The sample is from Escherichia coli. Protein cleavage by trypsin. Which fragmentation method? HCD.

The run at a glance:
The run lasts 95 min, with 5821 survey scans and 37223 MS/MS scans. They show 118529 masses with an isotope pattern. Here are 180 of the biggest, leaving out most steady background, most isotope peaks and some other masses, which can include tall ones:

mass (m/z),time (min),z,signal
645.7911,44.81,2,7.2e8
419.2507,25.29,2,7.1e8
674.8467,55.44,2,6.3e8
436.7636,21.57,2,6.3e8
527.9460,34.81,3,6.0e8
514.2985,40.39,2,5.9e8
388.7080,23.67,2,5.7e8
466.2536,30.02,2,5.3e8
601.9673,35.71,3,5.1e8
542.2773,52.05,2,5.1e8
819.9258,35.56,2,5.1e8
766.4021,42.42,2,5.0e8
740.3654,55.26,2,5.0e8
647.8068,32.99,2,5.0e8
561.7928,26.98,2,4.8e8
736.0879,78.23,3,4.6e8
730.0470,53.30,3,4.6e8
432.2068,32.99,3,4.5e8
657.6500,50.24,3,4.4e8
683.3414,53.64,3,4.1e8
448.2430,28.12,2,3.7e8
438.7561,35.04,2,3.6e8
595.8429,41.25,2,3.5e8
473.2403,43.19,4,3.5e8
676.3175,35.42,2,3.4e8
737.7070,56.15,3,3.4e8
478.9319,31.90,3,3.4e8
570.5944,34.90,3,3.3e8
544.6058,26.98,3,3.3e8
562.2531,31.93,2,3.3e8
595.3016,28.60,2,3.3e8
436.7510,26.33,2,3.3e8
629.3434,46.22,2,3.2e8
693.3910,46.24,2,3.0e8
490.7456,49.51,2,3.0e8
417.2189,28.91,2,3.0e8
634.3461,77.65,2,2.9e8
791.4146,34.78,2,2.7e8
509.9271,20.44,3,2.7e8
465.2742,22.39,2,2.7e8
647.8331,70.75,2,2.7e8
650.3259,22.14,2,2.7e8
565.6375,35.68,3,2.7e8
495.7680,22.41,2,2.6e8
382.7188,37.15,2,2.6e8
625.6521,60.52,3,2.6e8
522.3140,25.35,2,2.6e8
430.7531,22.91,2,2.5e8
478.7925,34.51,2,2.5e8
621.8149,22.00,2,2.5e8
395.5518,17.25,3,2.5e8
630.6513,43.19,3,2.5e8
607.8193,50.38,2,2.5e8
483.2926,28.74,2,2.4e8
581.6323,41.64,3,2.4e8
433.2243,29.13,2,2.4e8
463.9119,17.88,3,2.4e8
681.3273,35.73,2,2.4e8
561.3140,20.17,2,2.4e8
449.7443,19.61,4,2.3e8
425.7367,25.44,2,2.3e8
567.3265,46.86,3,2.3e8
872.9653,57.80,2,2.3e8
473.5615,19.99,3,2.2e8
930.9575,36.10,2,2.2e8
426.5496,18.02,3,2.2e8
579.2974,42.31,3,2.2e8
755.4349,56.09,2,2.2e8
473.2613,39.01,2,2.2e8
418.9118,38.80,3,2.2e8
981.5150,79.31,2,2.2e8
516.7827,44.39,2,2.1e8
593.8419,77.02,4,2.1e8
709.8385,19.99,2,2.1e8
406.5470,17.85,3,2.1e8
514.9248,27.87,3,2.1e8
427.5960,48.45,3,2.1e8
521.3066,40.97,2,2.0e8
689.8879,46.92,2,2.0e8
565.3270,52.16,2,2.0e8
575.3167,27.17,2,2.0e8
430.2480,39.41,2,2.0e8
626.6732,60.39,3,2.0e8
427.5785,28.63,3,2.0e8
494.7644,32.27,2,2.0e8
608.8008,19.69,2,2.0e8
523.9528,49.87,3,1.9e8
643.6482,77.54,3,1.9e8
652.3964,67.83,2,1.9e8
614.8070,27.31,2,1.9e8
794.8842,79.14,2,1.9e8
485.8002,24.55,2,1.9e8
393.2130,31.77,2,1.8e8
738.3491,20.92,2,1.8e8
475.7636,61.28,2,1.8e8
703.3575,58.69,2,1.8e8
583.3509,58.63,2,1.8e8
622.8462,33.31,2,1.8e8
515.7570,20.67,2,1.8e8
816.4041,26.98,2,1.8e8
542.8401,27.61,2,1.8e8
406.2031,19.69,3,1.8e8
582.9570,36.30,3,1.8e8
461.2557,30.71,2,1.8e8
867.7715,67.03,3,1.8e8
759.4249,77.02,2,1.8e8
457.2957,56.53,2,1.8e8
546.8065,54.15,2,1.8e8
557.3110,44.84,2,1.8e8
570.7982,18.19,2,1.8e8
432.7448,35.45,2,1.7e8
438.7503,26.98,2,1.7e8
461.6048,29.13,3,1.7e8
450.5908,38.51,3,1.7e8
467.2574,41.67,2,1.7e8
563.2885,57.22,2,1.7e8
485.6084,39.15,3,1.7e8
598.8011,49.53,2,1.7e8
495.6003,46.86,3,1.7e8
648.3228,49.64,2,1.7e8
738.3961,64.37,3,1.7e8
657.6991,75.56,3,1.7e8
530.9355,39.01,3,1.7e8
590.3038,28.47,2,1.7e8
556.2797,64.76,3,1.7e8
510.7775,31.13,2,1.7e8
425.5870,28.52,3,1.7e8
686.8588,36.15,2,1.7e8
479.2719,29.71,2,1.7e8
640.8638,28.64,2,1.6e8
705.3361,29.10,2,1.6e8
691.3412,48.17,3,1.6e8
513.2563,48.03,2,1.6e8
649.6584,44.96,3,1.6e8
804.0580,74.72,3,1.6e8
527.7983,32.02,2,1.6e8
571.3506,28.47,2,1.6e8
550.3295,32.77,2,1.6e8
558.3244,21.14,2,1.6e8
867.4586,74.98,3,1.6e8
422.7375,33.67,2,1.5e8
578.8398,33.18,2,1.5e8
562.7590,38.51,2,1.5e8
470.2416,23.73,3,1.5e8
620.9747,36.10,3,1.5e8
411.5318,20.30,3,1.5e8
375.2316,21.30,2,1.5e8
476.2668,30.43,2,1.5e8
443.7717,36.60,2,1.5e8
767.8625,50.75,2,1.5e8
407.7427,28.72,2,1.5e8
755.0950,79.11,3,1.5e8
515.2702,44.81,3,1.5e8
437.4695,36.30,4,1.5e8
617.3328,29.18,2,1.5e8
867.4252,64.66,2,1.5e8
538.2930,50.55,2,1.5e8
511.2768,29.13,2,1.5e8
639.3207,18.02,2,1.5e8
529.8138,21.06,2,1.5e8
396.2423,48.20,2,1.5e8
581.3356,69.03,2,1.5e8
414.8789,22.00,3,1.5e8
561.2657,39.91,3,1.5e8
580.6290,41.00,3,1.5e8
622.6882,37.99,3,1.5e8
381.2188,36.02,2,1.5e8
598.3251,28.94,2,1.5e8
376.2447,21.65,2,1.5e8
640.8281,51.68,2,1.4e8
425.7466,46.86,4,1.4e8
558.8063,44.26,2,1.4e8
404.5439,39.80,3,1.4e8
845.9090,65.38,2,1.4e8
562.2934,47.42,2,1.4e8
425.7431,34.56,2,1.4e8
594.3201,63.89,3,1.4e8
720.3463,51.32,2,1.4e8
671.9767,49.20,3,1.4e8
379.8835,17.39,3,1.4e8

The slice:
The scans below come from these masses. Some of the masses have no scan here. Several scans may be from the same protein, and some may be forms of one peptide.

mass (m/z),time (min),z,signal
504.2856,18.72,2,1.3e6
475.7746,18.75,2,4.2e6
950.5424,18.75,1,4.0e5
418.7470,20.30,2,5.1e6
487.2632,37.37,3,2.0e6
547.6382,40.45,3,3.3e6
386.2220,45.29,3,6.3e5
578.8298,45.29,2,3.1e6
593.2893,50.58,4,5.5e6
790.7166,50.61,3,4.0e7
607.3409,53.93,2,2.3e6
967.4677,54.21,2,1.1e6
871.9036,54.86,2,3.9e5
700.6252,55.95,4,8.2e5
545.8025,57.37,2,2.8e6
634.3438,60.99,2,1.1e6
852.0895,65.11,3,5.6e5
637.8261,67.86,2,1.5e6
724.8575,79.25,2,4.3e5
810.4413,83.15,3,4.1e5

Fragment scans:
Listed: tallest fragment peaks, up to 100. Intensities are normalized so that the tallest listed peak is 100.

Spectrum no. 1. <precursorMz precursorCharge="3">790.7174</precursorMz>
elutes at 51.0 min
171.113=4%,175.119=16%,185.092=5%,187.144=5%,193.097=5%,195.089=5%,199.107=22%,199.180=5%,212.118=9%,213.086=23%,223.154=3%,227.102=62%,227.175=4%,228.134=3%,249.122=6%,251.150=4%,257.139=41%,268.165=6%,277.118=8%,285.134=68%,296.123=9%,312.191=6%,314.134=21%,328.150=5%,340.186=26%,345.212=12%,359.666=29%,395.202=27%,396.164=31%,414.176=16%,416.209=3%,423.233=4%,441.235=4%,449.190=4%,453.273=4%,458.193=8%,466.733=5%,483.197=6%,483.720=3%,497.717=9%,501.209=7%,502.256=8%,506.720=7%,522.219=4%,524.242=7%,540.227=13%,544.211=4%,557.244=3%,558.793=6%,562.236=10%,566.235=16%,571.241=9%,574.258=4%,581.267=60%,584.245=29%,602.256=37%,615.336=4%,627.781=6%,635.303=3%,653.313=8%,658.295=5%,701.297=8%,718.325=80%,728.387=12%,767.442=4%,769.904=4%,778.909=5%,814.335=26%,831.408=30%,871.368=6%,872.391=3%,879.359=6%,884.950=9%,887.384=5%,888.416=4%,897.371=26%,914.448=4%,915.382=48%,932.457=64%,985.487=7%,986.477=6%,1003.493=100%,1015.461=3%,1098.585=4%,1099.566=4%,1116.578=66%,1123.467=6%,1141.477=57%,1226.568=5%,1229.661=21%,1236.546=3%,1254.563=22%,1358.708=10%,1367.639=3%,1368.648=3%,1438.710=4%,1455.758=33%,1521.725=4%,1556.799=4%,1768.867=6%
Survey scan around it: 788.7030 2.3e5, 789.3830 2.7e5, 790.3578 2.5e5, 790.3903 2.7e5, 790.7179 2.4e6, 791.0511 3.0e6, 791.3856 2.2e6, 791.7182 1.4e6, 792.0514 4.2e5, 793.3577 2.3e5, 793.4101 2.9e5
Fragment assignments: TP-CO internal (171.113), y_1 (175.119), PD-CO internal (185.092), HG internal (195.089), TP internal (199.107), II-CO internal (199.180), PD internal (213.086), IH-CO internal (223.154), PE internal (227.102), II internal (227.175), FE-CO internal (249.122), IH internal (251.150), a_2 (257.139), FE internal (277.118), b_2 (285.134), TPD-H2O internal (296.123), TPD internal (314.134), TPE internal (328.150), PEI internal (340.186), y_6(2+) (359.666), y_3 (395.202), b_3-H2O (396.164), b_3 (414.176), y_7(2+) (416.209), ATIH internal (423.233), TPEI internal (441.235), b_8-H2O(2+) (449.190), PEII internal (453.273), b_8(2+) (458.193), y_8(2+) (466.733), b_4-H2O (483.197), b_9-H2O(2+) (497.717), b_4 (501.209), y_9(2+) (502.256), b_9(2+) (506.720), y_4 (524.242), PDTPE internal (540.227), y_10(2+) (558.793), b_10-H2O(2+) (562.236), b_10(2+) (571.241), a_5 (574.258), y_5 (581.267), b_5-H2O (584.245), b_5 (602.256), y_11(2+) (615.336), b_11(2+) (627.781), PDTPEI internal (653.313), y_6-NH3 (701.297), y_6 (718.325), y_13(2+) (728.387), y_14-H2O(2+) (769.904), y_14(2+) (778.909), b_7 (814.335), y_7 (831.408), y_16(2+) (884.950), a_8 (887.384), b_8-H2O (897.371), y_8-H2O (914.448), b_8 (915.382), y_8 (932.457), y_9-H2O (985.487), y_9 (1003.493), y_10 (1116.578), b_10-H2O (1123.467), b_10 (1141.477), a_11 (1226.568), y_11 (1229.661), b_11-H2O (1236.546), b_11 (1254.563), y_12 (1358.708), b_12 (1367.639), b_12 iso1 (1368.648), y_13 (1455.758), b_14-H2O (1521.725), y_14 (1556.799)
Plausible peptides:
- HFESTPDTPEIIATIHGEGYR: almost certain
Source protein: Aerobic respiration control protein ArcA (arcA, P0A9Q3)

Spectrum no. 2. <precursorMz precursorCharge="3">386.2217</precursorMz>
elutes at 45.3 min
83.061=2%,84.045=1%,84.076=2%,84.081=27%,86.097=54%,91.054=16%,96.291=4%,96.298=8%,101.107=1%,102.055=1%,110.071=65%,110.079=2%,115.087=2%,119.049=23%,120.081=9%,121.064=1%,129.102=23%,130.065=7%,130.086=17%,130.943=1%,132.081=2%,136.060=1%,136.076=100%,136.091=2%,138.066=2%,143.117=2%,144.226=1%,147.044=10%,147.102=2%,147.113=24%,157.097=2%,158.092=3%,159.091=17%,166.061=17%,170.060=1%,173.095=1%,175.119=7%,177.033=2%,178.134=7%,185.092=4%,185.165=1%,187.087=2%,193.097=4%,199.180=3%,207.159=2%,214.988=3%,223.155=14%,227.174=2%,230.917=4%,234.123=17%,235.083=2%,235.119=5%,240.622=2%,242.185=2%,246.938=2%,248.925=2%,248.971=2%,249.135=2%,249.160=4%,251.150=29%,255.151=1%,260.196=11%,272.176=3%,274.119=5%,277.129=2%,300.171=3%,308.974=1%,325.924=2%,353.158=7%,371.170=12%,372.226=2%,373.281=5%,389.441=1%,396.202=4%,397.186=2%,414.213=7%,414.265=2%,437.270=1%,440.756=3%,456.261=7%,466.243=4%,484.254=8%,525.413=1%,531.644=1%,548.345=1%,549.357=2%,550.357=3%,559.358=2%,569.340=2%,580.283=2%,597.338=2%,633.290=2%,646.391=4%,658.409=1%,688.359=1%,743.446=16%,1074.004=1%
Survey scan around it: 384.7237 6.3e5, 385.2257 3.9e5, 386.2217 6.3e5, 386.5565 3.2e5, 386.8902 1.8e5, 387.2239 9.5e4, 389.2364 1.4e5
Fragment assignments: Imm-K-NH3 (84.081), Imm-L/I (86.097), Imm-K (101.107), Imm-H (110.071), y_1-H2O (129.102), y_1-NH3 (130.086), Imm-Y (136.076), y_1 (147.113), PS-CO internal (157.097), Imm-W (159.091), PS internal (185.092), LL-CO internal (199.180), LH-CO internal (223.155), LL internal (227.174), HP internal (235.119), y_2-H2O (242.185), a_2 (249.160), LH internal (251.150), y_2 (260.196), WL-CO internal (272.176), SW internal (274.119), WL internal (300.171), PSW-H2O internal (353.158), PSW internal (371.170), y_6(2+) (372.226), y_3 (373.281), b_3-H2O (396.202), b_3 (414.213), y_7(2+) (440.756), PSWL internal (484.254), y_4 (559.358), b_5-H2O (580.283), PSWLL internal (597.338), y_5 (646.391), y_6 (743.446)
Plausible peptides:
- YLHPSWLLK: almost certain
Source protein: Ribosomal RNA small subunit methyltransferase B (rsmB, P36929)

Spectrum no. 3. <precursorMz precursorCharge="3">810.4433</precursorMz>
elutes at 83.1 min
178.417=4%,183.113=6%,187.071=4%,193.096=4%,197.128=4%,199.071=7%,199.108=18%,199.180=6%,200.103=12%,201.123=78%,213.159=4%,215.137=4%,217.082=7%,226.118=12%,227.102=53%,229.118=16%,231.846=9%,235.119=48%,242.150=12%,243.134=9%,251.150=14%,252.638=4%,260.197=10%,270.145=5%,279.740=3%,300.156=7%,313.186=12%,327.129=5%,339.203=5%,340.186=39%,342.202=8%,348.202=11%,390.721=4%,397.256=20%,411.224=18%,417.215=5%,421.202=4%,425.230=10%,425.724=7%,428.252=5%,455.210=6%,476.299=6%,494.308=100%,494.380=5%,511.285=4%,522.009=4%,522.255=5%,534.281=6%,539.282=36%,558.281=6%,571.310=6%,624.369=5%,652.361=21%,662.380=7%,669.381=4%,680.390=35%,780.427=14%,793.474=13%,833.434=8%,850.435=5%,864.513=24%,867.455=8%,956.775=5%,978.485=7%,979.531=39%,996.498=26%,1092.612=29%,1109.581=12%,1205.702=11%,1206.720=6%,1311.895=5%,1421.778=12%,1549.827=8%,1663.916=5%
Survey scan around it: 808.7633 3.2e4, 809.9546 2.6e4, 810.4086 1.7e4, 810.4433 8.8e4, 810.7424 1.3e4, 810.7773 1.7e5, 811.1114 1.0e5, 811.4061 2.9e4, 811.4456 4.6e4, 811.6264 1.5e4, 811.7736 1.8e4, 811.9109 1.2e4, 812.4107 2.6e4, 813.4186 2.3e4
Fragment assignments: a_2 (201.123), b_2 (229.118), y_2 (260.197), LDA internal (300.156), LAQ internal (313.186), IPE internal (340.186), ILD internal (342.202), PHL internal (348.202), y_3 (397.256), PELA internal (411.224), b_4 (455.210), y_4-H2O (476.299), y_4 (494.308), IWPH internal (534.281), PELAQ internal (539.282), PELAQL internal (652.361), y_5 (680.390), y_6 (793.474), y_7 (864.513), y_8 (979.531), y_9 (1092.612), y_10 (1205.702), y_12 (1421.778), y_13 (1549.827)
Plausible peptides:
- DIPELAQLQSEILDAIWPHLK: almost certain
Source protein: Ribosomal RNA small subunit methyltransferase B (rsmB, P36929)

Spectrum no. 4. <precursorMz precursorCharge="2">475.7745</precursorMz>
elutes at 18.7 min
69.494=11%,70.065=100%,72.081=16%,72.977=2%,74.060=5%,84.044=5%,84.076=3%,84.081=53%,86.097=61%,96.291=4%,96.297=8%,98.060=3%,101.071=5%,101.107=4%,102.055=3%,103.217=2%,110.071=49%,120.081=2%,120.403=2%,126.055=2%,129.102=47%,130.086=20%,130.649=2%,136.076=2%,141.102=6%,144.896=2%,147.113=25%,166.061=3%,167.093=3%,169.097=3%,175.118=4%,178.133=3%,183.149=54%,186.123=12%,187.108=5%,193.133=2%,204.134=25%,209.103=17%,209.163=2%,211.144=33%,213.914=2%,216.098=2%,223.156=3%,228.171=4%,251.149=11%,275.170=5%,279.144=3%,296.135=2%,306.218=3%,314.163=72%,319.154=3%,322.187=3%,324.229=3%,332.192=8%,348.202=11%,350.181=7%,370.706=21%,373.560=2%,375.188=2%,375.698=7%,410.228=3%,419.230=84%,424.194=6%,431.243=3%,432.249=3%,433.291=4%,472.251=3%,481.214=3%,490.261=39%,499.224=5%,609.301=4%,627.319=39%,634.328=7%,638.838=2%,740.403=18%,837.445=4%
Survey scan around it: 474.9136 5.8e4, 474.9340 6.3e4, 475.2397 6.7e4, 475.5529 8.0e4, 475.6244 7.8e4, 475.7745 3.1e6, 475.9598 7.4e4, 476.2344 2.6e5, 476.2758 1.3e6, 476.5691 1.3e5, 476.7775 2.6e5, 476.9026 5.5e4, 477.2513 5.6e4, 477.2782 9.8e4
Fragment assignments: Imm-P (70.065), Imm-K-NH3 (84.081), Imm-L/I (86.097), Imm-K (101.107), Imm-H (110.071), y_1-H2O (129.102), y_1-NH3 (130.086), y_1 (147.113), a_2 (183.149), y_2-H2O (186.123), y_2-NH3 (187.108), b_2-H2O (193.133), y_2 (204.134), HA internal (209.103), b_2 (211.144), ASG internal (216.098), LH-CO internal (223.156), LH internal (251.149), y_3 (275.170), HAS internal (296.135), b_3-H2O (306.218), y_7(2+) (314.163), LHA internal (322.187), b_3 (324.229), y_4 (332.192), PLH internal (348.202), y_8(2+) (370.706), y_9-H2O(2+) (410.228), y_6-H2O (472.251), y_6 (490.261), y_7 (627.319), y_8 (740.403)
Plausible peptides:
- LPLHASGAGK: almost certain
Source protein: HTH-type transcriptional repressor AllR (allR, P0ACN6)

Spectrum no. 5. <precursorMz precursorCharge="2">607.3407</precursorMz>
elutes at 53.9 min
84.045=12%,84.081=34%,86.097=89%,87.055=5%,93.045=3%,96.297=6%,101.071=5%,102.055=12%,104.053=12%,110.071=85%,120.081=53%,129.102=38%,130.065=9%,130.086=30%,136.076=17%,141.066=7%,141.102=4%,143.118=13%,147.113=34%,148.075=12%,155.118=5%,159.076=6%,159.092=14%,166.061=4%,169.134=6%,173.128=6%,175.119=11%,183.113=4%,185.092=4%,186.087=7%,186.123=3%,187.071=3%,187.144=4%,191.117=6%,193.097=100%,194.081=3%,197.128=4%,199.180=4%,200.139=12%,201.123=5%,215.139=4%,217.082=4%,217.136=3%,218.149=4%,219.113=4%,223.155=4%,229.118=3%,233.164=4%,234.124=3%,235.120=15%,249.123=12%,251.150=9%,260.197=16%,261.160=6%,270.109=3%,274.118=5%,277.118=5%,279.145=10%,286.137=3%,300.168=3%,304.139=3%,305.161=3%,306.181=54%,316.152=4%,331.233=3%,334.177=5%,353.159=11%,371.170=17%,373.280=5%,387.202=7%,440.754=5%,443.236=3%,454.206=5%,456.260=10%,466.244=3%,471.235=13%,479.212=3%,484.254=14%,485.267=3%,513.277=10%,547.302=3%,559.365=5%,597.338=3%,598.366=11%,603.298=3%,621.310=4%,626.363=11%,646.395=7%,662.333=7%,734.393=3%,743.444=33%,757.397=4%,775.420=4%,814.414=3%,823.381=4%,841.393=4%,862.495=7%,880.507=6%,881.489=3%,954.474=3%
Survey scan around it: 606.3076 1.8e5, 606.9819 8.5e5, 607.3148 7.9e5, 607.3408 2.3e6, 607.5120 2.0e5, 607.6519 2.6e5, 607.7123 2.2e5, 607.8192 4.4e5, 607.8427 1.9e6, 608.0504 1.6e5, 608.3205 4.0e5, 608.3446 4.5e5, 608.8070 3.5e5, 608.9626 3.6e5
Against scan 2, the neutral mass is about 57.02 Da heavier. Recurring here: scan 2's y_1, y_2, y_3, y_4, y_5, y_6 and y_7(2+). Shifted by that mass: that scan's b_3 to 471.235.
Fragment assignments: Imm-K-NH3 (84.081), Imm-L/I (86.097), Imm-H (110.071), y_1-H2O (129.102), y_1-NH3 (130.086), Imm-Y (136.076), y_1 (147.113), Imm-W (159.092), PS internal (185.092), a_1 (193.097), LH-CO internal (223.155), HP internal (235.120), LH internal (251.150), y_2 (260.197), SW internal (274.118), WL internal (300.168), a_2 (306.181), b_2 (334.177), PSW-H2O internal (353.159), PSW internal (371.170), y_3 (373.280), SWL internal (387.202), y_7(2+) (440.754), a_3 (443.236), b_3 (471.235), PSWL internal (484.254), y_4 (559.365), PSWLL internal (597.338), y_5 (646.395), y_6 (743.444), b_6-H2O (823.381), b_6 (841.393), y_7-H2O (862.495), y_7 (880.507), b_7 (954.474)
Plausible peptides:
- [Carbamidomethyl]-YLHPSWLLK: more likely than not
Source protein: Ribosomal RNA small subunit methyltransferase B (rsmB, P36929), if the peptide is right

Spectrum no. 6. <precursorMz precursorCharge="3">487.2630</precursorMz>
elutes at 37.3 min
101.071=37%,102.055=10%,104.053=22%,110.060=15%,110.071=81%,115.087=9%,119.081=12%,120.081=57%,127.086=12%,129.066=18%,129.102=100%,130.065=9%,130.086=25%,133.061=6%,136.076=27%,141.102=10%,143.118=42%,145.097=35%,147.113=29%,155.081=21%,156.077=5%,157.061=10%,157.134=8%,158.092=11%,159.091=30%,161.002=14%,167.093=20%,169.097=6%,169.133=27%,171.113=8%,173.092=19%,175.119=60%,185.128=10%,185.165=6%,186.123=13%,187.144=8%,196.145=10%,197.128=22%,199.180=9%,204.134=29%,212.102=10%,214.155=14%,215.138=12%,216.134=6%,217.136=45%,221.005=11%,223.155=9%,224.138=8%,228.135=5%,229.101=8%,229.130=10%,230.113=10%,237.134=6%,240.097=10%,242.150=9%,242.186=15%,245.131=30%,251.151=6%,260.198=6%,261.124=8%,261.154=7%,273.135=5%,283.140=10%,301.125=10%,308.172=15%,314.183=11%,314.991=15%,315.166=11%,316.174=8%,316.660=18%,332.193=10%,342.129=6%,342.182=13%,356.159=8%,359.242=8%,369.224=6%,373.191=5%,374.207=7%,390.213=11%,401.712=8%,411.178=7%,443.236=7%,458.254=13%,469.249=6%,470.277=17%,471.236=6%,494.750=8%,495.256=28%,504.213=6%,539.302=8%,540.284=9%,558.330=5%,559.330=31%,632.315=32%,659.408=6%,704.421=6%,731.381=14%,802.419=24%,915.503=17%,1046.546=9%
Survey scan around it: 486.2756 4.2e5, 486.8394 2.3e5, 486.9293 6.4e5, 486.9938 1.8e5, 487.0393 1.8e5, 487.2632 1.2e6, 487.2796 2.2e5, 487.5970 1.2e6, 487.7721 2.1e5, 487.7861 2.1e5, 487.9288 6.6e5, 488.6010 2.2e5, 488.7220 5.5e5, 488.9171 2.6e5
Fragment assignments: Imm-Q (101.071), Imm-M (104.053), Imm-H (110.071), y_1-H2O (129.102), y_1-NH3 (130.086), Imm-Y (136.076), a_2 (145.097), y_1 (147.113), b_2-H2O (155.081), b_2 (173.092), y_2-H2O (186.123), y_2 (204.134), b_3-H2O (283.140), AVH internal (308.172), y_3-H2O (314.183), y_3-NH3 (315.166), y_5(2+) (316.660), y_3 (332.193), QLM internal (373.191), y_7(2+) (401.712), y_8(2+) (458.254), AVHY internal (471.236), y_4 (495.256), y_5 (632.315), y_6 (731.381), y_7 (802.419), y_8 (915.503), y_9 (1046.546)
Plausible peptides:
- ATQLMLAVHYQGK: almost certain
Source protein: ATP-dependent Clp protease adapter protein ClpS (clpS, P0A8Q8)

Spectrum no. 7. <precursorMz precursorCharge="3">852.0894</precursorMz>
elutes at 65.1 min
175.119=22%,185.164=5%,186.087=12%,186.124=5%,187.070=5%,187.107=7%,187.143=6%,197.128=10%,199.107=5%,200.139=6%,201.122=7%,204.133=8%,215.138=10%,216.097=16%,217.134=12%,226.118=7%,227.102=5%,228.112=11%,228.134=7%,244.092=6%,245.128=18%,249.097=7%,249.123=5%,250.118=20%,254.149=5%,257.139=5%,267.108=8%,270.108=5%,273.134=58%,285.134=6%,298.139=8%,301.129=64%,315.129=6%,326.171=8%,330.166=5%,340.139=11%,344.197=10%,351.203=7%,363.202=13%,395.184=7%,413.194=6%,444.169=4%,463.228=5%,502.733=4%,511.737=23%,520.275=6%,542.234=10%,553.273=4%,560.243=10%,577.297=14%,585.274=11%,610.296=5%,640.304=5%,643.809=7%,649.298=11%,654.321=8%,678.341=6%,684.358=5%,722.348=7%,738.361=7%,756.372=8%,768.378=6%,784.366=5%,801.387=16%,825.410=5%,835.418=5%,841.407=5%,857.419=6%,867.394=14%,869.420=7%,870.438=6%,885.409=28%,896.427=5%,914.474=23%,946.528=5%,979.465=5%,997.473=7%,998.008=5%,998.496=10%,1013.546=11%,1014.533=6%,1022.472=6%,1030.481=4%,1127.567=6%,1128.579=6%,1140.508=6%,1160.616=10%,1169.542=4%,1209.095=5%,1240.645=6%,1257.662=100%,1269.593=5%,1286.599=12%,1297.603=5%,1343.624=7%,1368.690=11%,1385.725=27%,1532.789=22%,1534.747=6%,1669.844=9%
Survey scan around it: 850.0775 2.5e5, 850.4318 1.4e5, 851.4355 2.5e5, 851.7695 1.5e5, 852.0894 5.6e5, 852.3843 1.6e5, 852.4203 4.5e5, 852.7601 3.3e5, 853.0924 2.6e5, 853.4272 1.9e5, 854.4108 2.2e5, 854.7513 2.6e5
Fragment assignments: y_1 (175.119), PV internal (197.128), TP internal (199.107), TN internal (216.097), PF-CO internal (217.134), QP internal (226.118), PF internal (245.128), EH-H2O internal (249.097), FT internal (249.123), HF-CO internal (257.139), EH internal (267.108), a_2 (273.134), HF internal (285.134), b_2 (301.129), PVE internal (326.171), PFV internal (344.197), HFQ internal (413.194), PVEH internal (463.228), b_9-H2O(2+) (502.733), b_9(2+) (511.737), b_5-H2O (542.234), y_4 (553.273), b_5 (560.243), b_10(2+) (585.274), PVEHF internal (610.296), b_11-H2O(2+) (640.304), b_11(2+) (649.298), y_5 (654.321), y_11-H2O(2+) (684.358), b_7-H2O (738.361), b_7 (756.372), y_6-NH3 (784.366), y_6 (801.387), y_13(2+) (835.418), a_8 (857.419), b_8-H2O (867.394), b_8 (885.409), y_7 (914.474), y_16(2+) (998.008), y_8 (1013.546), b_9 (1022.472), y_19(2+) (1127.567), y_9 (1160.616), b_10 (1169.542), y_20(2+) (1209.095), y_10-NH3 (1240.645), y_10 (1257.662), a_11 (1269.593), b_11 (1297.603), y_11-NH3 (1368.690), y_11 (1385.725), y_12 (1532.789), y_13 (1669.844)
Plausible peptides:
- HYTGTPVEHFQPFVLFTNYTR: almost certain
Source protein: AMP nucleosidase (amn, P0AE13)

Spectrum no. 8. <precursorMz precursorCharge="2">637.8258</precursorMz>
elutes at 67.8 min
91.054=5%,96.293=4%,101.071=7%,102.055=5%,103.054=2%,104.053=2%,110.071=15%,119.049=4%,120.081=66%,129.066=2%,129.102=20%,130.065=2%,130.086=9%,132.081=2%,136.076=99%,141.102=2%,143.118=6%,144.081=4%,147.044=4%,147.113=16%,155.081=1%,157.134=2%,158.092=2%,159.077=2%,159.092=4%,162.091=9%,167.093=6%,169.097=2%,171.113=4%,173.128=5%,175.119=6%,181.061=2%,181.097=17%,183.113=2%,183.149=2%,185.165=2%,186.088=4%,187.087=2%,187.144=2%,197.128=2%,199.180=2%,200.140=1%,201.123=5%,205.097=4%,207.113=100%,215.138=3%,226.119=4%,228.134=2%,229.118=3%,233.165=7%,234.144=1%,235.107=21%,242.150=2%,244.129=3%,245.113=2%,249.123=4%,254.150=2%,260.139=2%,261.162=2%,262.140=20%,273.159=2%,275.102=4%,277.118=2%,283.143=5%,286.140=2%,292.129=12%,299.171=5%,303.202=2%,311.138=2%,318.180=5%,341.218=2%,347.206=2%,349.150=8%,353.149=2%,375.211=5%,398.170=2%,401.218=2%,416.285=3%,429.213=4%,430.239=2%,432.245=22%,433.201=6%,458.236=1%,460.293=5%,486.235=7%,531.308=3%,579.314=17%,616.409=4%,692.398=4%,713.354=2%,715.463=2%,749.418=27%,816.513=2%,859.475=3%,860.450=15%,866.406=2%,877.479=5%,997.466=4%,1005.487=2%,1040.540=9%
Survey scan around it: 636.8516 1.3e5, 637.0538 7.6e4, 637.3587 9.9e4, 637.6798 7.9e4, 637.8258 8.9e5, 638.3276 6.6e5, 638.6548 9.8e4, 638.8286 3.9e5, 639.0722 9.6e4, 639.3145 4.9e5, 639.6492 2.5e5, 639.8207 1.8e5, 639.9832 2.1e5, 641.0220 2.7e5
Fragment assignments: Imm-Q (101.071), Imm-F (120.081), y_1-H2O (129.102), y_1-NH3 (130.086), Imm-Y (136.076), GL-CO internal (143.118), y_1 (147.113), QG-CO internal (158.092), GL internal (171.113), QG internal (186.088), LD-CO internal (201.123), FG internal (205.097), a_2 (207.113), LD internal (229.118), LF-CO internal (233.165), b_2 (235.107), y_2-H2O (244.129), y_2-NH3 (245.113), LF internal (261.162), y_2 (262.140), FY-CO internal (283.143), GLD internal (286.140), YQ internal (292.129), QGL internal (299.171), FY internal (311.138), GLF internal (318.180), YQG internal (349.150), y_7(2+) (375.211), b_3 (398.170), y_8-H2O(2+) (430.239), y_4 (432.245), y_5 (579.314), y_6 (692.398), y_7 (749.418), y_8-NH3 (860.450), y_8 (877.479), y_9 (1040.540)
Plausible peptides:
- SFYQGLFGLDK: almost certain
Source protein: Glutathione-binding protein GsiB (gsiB, Q8X6V9)

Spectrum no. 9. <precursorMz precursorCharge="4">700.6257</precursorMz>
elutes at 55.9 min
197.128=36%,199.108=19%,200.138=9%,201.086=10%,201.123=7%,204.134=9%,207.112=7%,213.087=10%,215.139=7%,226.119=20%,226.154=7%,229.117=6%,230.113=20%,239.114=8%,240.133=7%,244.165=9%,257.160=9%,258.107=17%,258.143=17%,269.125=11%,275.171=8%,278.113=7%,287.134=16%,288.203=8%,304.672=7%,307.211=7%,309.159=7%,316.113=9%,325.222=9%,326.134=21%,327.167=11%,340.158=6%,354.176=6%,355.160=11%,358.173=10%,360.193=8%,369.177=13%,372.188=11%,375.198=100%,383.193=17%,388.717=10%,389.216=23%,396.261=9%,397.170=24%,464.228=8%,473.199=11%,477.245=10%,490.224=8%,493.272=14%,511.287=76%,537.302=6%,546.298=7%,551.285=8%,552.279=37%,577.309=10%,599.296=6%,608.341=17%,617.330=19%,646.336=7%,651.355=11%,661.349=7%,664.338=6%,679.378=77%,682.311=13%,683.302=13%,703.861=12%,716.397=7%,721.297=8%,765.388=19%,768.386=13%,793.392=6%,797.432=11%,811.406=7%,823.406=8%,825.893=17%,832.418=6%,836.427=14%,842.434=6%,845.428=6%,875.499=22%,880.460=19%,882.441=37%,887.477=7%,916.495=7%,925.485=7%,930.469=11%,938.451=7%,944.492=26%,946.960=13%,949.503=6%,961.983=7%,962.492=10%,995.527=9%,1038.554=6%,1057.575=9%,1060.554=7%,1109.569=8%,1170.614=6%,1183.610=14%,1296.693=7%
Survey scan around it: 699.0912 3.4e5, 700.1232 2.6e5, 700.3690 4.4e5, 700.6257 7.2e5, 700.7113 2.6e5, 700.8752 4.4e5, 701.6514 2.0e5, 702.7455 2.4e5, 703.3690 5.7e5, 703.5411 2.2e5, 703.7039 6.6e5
Fragment assignments: b_2 (226.154), y_2-H2O (257.160), y_2-NH3 (258.143), y_2 (275.171), b_6(2+) (304.672), b_3-H2O (307.211), b_3 (325.222), PQT internal (327.167), ADPA internal (355.160), PVY internal (360.193), y_3-NH3 (372.188), y_6(2+) (383.193), b_8(2+) (388.717), y_3 (389.216), b_4 (396.261), PQTH internal (464.228), b_5-H2O (493.272), b_5 (511.287), PVADPA internal (551.285), y_4 (552.279), PQTHL internal (577.309), b_6 (608.341), y_5 (651.355), PQTHLS internal (664.338), b_7 (679.378), y_6 (765.388), y_14-NH3(2+) (823.406), y_7 (836.427), b_16-H2O(2+) (842.434), b_9 (875.499), y_15(2+) (880.460), y_8 (949.503), y_16(2+) (961.983), y_16(2+) iso1 (962.492), b_10 (1038.554), y_10 (1183.610), y_11 (1296.693)
Plausible peptides:
- KPVADPAPVYPQTHLSFLANVYNQK picked at isotope +2: almost certain
Source protein: 23S rRNA 5-hydroxycytidine C2501 synthase (rlhA, P76104)

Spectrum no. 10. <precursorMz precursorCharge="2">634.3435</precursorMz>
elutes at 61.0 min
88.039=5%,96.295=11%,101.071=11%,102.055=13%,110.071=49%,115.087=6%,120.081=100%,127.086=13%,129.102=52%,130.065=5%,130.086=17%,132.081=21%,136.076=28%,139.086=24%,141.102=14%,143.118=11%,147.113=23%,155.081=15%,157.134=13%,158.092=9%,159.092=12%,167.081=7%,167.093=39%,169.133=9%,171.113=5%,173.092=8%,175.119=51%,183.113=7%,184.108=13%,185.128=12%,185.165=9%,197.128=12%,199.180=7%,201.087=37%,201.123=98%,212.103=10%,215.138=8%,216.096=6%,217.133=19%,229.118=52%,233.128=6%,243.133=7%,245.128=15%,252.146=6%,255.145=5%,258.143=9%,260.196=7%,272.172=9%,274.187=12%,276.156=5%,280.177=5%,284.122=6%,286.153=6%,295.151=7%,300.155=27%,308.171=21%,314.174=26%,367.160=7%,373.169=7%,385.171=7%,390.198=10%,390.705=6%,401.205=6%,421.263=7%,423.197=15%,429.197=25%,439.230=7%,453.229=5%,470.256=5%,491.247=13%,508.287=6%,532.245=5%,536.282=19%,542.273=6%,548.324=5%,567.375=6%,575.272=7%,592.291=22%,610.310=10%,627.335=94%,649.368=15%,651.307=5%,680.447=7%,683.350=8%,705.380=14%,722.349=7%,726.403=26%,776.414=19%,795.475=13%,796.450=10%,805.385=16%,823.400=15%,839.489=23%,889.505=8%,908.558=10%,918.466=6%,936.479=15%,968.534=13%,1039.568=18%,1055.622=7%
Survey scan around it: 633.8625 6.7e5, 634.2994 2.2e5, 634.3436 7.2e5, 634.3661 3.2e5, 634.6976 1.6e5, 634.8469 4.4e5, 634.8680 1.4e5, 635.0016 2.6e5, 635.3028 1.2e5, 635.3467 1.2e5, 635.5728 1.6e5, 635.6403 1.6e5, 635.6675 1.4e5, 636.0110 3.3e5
Fragment assignments: a_1 (88.039), Imm-E (102.055), Imm-H (110.071), Imm-F (120.081), y_1-NH3 (158.092), y_1 (175.119), a_2 (201.123), b_2 (229.118), y_2-NH3 (295.151), b_3 (300.155), y_5(2+) (314.174), a_4 (401.205), b_4 (429.197), y_5-NH3 (610.310), y_5 (627.335), y_6 (726.403), y_7 (839.489), y_8 (968.534), y_9 (1039.568)
Plausible peptides:
- DIAELVPFAHR: almost certain
Source protein: 23S rRNA 5-hydroxycytidine C2501 synthase (rlhA, P76104)

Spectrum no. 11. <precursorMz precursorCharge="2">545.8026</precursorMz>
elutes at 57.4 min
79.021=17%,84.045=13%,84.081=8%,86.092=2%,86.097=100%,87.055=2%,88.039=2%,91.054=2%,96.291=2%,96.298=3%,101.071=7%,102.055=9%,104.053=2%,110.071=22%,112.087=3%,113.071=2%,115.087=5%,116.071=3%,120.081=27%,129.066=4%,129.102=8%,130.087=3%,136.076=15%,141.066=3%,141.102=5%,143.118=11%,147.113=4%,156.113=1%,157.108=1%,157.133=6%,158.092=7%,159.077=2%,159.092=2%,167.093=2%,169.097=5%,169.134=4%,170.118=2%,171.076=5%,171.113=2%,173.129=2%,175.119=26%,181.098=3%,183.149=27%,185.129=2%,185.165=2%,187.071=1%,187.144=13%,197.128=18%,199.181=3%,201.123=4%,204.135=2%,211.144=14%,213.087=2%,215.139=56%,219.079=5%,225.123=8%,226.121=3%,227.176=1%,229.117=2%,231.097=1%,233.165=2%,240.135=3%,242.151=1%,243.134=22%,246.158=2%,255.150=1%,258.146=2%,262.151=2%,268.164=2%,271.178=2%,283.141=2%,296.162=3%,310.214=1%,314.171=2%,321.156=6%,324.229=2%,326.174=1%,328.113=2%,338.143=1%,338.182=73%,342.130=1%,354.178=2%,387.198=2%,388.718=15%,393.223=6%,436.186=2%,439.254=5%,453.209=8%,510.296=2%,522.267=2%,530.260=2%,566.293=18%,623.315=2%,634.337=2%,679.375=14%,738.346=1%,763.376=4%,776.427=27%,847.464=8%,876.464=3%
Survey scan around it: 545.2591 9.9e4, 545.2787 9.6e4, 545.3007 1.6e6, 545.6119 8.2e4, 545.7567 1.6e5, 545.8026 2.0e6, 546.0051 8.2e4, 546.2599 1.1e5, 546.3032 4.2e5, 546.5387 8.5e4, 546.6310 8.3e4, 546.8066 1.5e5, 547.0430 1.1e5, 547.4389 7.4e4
Fragment assignments: Imm-E-H2O (84.045), Imm-L/I (86.097), Imm-D (88.039), a_1 (102.055), Imm-R-NH3 (112.087), Imm-Y (136.076), AP-CO internal (141.102), y_1-H2O (157.108), LA-CO internal (157.133), y_1-NH3 (158.092), AP internal (169.097), y_1 (175.119), PL-CO internal (183.149), LA internal (185.129), LL-CO internal (199.181), LD-CO internal (201.123), PL internal (211.144), a_2 (215.139), b_2-H2O (225.123), LL internal (227.176), LD internal (229.117), b_2 (243.134), b_3-H2O (296.162), b_3 (314.171), y_2-NH3 (321.156), PLL internal (324.229), y_2 (338.182), y_6(2+) (388.718), y_3-NH3 (436.186), PLLD internal (439.254), y_3 (453.209), y_4 (566.293), y_5 (679.375), y_6 (776.427), y_7 (847.464)
Plausible peptides:
- ELAPLLDYR picked at isotope +1: highly likely
- TLIEQMLSR: less likely
More than one sequence is compatible with the scan.

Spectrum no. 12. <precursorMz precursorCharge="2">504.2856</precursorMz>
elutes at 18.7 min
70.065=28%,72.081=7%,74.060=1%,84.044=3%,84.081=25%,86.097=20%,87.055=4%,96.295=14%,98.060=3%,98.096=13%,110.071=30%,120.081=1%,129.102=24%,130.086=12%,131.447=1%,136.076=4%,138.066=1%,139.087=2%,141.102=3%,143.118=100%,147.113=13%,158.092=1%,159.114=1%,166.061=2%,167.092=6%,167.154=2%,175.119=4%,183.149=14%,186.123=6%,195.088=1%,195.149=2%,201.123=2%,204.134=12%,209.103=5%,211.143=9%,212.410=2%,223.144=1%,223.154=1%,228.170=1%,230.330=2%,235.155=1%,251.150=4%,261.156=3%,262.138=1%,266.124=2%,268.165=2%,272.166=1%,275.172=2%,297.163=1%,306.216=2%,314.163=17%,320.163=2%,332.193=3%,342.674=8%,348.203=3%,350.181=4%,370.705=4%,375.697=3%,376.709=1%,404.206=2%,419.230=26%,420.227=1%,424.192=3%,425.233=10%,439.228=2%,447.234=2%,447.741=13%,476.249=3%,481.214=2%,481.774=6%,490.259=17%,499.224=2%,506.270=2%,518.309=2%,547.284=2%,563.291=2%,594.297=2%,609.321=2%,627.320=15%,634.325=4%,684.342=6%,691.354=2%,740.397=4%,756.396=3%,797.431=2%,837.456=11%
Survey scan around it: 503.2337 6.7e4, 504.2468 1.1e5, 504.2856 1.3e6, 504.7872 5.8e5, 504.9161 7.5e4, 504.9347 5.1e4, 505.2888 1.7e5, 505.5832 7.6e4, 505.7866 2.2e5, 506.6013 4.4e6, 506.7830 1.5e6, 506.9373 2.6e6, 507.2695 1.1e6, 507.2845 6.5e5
Relative to scan 4, this peptide measures about 57.02 Da heavier. The peaks in common include scan 4's y_2, y_3, y_4, y_6, y_7, y_7(2+), y_8 and y_8(2+). Shifted by that mass: scan 4's b_2 to 268.165.
Fragment assignments: Imm-P (70.065), Imm-K-NH3 (84.081), Imm-L/I (86.097), Imm-H (110.071), y_1-H2O (129.102), y_1-NH3 (130.086), a_1 (143.118), y_1 (147.113), PL-CO internal (183.149), y_2-H2O (186.123), y_2 (204.134), HA internal (209.103), PL internal (211.143), LH-CO internal (223.154), LH internal (251.150), b_2 (268.165), y_3 (275.172), y_7(2+) (314.163), y_4 (332.193), PLH internal (348.203), y_8(2+) (370.705), y_5 (419.230), y_6 (490.259), PLHAS internal (506.270), b_4 (518.309), PLHASG internal (563.291), y_7 (627.320), y_8 (740.397), y_9 (837.456)
Plausible peptides:
- [Carbamidomethyl]-LPLHASGAGK: more likely than not
- LPLH[Carbamidomethyl]ASGAGK: less likely
The fragments leave the site open.
Source protein: HTH-type transcriptional repressor AllR (allR, P0ACN6), if the peptide is right

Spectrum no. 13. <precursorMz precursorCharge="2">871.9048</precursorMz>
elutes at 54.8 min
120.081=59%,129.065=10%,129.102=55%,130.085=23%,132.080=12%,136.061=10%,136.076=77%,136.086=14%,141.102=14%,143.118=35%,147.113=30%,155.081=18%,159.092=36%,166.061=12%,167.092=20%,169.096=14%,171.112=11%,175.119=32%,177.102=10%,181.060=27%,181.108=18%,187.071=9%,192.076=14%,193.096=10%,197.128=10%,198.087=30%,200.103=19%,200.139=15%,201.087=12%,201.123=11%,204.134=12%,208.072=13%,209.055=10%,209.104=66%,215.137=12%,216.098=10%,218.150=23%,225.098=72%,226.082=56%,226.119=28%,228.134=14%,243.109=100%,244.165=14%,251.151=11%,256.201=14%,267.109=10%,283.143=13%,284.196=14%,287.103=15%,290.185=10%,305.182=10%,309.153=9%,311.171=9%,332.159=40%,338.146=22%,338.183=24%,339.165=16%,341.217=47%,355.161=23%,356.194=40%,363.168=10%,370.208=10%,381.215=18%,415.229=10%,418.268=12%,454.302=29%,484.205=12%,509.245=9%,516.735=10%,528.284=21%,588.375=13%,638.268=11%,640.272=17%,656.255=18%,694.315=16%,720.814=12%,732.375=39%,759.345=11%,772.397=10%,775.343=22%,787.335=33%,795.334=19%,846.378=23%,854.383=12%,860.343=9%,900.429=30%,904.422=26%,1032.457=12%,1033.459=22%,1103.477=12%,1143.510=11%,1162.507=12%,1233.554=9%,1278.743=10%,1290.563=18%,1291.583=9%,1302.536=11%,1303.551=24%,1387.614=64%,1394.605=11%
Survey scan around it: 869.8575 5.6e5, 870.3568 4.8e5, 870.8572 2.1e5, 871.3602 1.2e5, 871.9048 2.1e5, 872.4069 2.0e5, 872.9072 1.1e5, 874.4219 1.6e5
Fragment assignments: Imm-F (120.081), y_1-H2O (129.102), y_1-NH3 (130.085), Imm-Y (136.076), y_1 (147.113), y_2-H2O (200.139), y_2-NH3 (201.123), y_2 (218.150), b_2-H2O (225.098), b_2-NH3 (226.082), PGA internal (226.119), b_2 (243.109), b_3-H2O (338.183), b_3-NH3 (339.165), PGAE internal (355.161), b_3 (356.194), y_3 (381.215), PGAEE internal (484.205), y_4 (528.284), y_13(2+) (694.315), y_6 (732.375), y_8 (904.422), y_9 (1033.459), y_10 (1162.507), y_11 (1233.554), y_12 (1290.563), y_13 (1387.614)
Plausible peptides:
- QNLPGAEEGDGFFYAK: almost certain
Source protein: Ribosomal RNA small subunit methyltransferase B (rsmB, P36929)

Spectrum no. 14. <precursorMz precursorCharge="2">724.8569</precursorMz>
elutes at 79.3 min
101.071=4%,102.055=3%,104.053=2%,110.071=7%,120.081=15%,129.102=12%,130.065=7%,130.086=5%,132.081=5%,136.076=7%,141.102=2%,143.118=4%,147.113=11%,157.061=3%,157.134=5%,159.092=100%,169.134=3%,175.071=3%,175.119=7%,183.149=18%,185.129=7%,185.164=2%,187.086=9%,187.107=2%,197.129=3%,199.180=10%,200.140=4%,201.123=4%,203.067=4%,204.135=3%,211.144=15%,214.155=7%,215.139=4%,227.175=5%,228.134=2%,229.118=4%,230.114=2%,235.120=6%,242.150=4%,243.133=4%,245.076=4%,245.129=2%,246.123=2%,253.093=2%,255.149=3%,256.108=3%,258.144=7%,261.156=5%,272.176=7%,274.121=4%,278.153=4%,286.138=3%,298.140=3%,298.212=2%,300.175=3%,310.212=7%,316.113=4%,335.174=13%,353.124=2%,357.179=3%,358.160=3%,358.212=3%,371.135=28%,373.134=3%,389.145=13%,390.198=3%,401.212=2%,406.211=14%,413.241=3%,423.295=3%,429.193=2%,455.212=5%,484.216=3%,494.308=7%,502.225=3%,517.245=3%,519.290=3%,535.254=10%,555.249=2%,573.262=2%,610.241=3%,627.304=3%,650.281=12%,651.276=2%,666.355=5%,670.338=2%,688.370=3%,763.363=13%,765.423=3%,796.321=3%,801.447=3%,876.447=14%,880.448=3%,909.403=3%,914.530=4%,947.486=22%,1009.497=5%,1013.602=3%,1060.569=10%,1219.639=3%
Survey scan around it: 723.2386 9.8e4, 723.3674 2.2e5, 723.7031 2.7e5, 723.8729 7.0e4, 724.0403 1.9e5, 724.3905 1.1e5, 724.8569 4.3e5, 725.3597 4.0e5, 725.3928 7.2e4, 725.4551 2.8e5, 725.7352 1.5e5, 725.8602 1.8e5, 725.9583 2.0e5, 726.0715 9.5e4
Fragment assignments: Imm-E (102.055), Imm-M (104.053), y_1-H2O (129.102), y_1-NH3 (130.086), y_1 (147.113), LA-CO internal (157.134), Imm-W (159.092), a_2 (175.071), LA internal (185.129), LL-CO internal (199.180), LD-CO internal (201.123), b_2 (203.067), LL internal (227.175), LD internal (229.118), DE internal (245.076), y_2 (278.153), LAL internal (298.212), DEA internal (316.113), y_3 (335.174), LDE internal (358.160), b_3-H2O (371.135), DEAG internal (373.134), b_3 (389.145), y_4 (406.211), ALLD internal (413.241), b_4-H2O (484.216), b_4 (502.225), y_5-H2O (517.245), y_5 (535.254), b_5 (573.262), y_6 (650.281), y_7 (763.363), y_8 (876.447), y_9 (947.486), y_10 (1060.569)
Plausible peptides:
- DSWLALLDEAGMK: almost certain
Source protein: Ribosomal RNA small subunit methyltransferase B (rsmB, P36929)

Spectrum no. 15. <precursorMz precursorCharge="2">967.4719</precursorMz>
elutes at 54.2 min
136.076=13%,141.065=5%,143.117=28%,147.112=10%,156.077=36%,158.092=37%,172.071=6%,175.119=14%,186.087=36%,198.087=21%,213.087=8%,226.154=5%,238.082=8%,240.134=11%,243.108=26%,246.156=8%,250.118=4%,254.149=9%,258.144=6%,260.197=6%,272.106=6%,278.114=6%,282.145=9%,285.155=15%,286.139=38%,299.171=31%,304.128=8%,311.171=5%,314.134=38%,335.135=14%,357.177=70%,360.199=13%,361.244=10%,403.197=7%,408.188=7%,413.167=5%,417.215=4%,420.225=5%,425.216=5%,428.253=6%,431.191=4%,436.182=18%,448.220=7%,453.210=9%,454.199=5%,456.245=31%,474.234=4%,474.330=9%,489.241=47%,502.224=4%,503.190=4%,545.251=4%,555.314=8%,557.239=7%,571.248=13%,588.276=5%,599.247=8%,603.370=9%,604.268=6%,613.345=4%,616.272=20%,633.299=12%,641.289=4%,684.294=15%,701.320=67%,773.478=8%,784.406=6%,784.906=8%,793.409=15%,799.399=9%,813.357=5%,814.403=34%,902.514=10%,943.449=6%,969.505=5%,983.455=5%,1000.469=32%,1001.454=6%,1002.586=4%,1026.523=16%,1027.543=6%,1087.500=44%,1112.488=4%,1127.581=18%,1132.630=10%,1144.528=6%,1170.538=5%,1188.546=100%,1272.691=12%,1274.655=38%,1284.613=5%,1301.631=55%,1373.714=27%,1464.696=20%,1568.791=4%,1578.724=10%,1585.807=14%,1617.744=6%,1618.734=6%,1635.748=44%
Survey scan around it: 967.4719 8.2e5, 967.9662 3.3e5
Fragment assignments: Imm-Y (136.076), a_2 (158.092), GN internal (172.071), y_1 (175.119), b_2 (186.087), PD internal (213.087), y_2 (246.156), NY-CO internal (250.118), NY internal (278.114), b_3-NH3 (282.145), IGN internal (285.155), b_3 (299.171), GNY internal (335.135), y_3 (360.199), IGNY internal (448.220), b_5-NH3 (453.210), y_4 (489.241), y_5 (604.268), b_6-NH3 (616.272), b_6 (633.299), y_6-NH3 (684.294), y_6 (701.320), y_7 (814.403), y_8 (943.449), y_9 (1000.469), y_10 (1087.500), y_11-H2O (1170.538), y_11 (1188.546), y_12-NH3 (1284.613), y_12 (1301.631), y_13 (1464.696), y_14 (1578.724), y_15-H2O (1617.744), y_15-NH3 (1618.734), y_15 (1635.748)
Plausible peptides:
- NAIGNYITSGELPDENAR: highly likely
Source protein: AMP nucleosidase (amn, P0AE13)

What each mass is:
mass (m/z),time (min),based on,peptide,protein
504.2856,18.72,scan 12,[Carbamidomethyl]-LPLHASGAGK (uncertain),"allR, if the peptide is right"
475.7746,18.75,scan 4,LPLHASGAGK,allR
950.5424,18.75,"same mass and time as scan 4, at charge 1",LPLHASGAGK,allR
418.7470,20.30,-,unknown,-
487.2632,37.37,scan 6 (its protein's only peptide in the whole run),ATQLMLAVHYQGK,clpS (rests on one peptide)
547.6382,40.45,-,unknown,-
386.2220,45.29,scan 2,YLHPSWLLK,rsmB
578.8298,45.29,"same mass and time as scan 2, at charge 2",YLHPSWLLK,rsmB
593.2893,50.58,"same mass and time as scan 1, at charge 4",HFESTPDTPEIIATIHGEGYR,arcA
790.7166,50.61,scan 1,HFESTPDTPEIIATIHGEGYR,arcA
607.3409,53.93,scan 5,[Carbamidomethyl]-YLHPSWLLK (uncertain),"rsmB, if the peptide is right"
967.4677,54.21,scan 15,NAIGNYITSGELPDENAR,amn
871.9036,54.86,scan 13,QNLPGAEEGDGFFYAK,rsmB
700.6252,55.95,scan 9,KPVADPAPVYPQTHLSFLANVYNQK picked at isotope +2,rlhA
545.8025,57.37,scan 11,ELAPLLDYR picked at isotope +1,-
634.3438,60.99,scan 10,DIAELVPFAHR,rlhA
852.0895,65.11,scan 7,HYTGTPVEHFQPFVLFTNYTR,amn
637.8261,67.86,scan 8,SFYQGLFGLDK,gsiB
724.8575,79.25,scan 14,DSWLALLDEAGMK,rsmB
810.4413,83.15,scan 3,DIPELAQLQSEILDAIWPHLK,rsmB

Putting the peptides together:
- Scans 2, 3, 13 and 14: 4 peptides of Ribosomal RNA small subunit methyltransferase B (rsmB, P36929). These scans cover residues 143-151, 186-198, 345-365 and 410-425 of its 429 residues. Scan 5 may belong here too.
- Scans 7 and 15: 2 peptides of AMP nucleosidase (amn, P0AE13). These scans cover residues 30-47 and 188-208 of its 484 residues.
- Scans 9 and 10: 2 peptides of 23S rRNA 5-hydroxycytidine C2501 synthase (rlhA, P76104). These scans cover residues 50-60 and 514-538 of its 653 residues.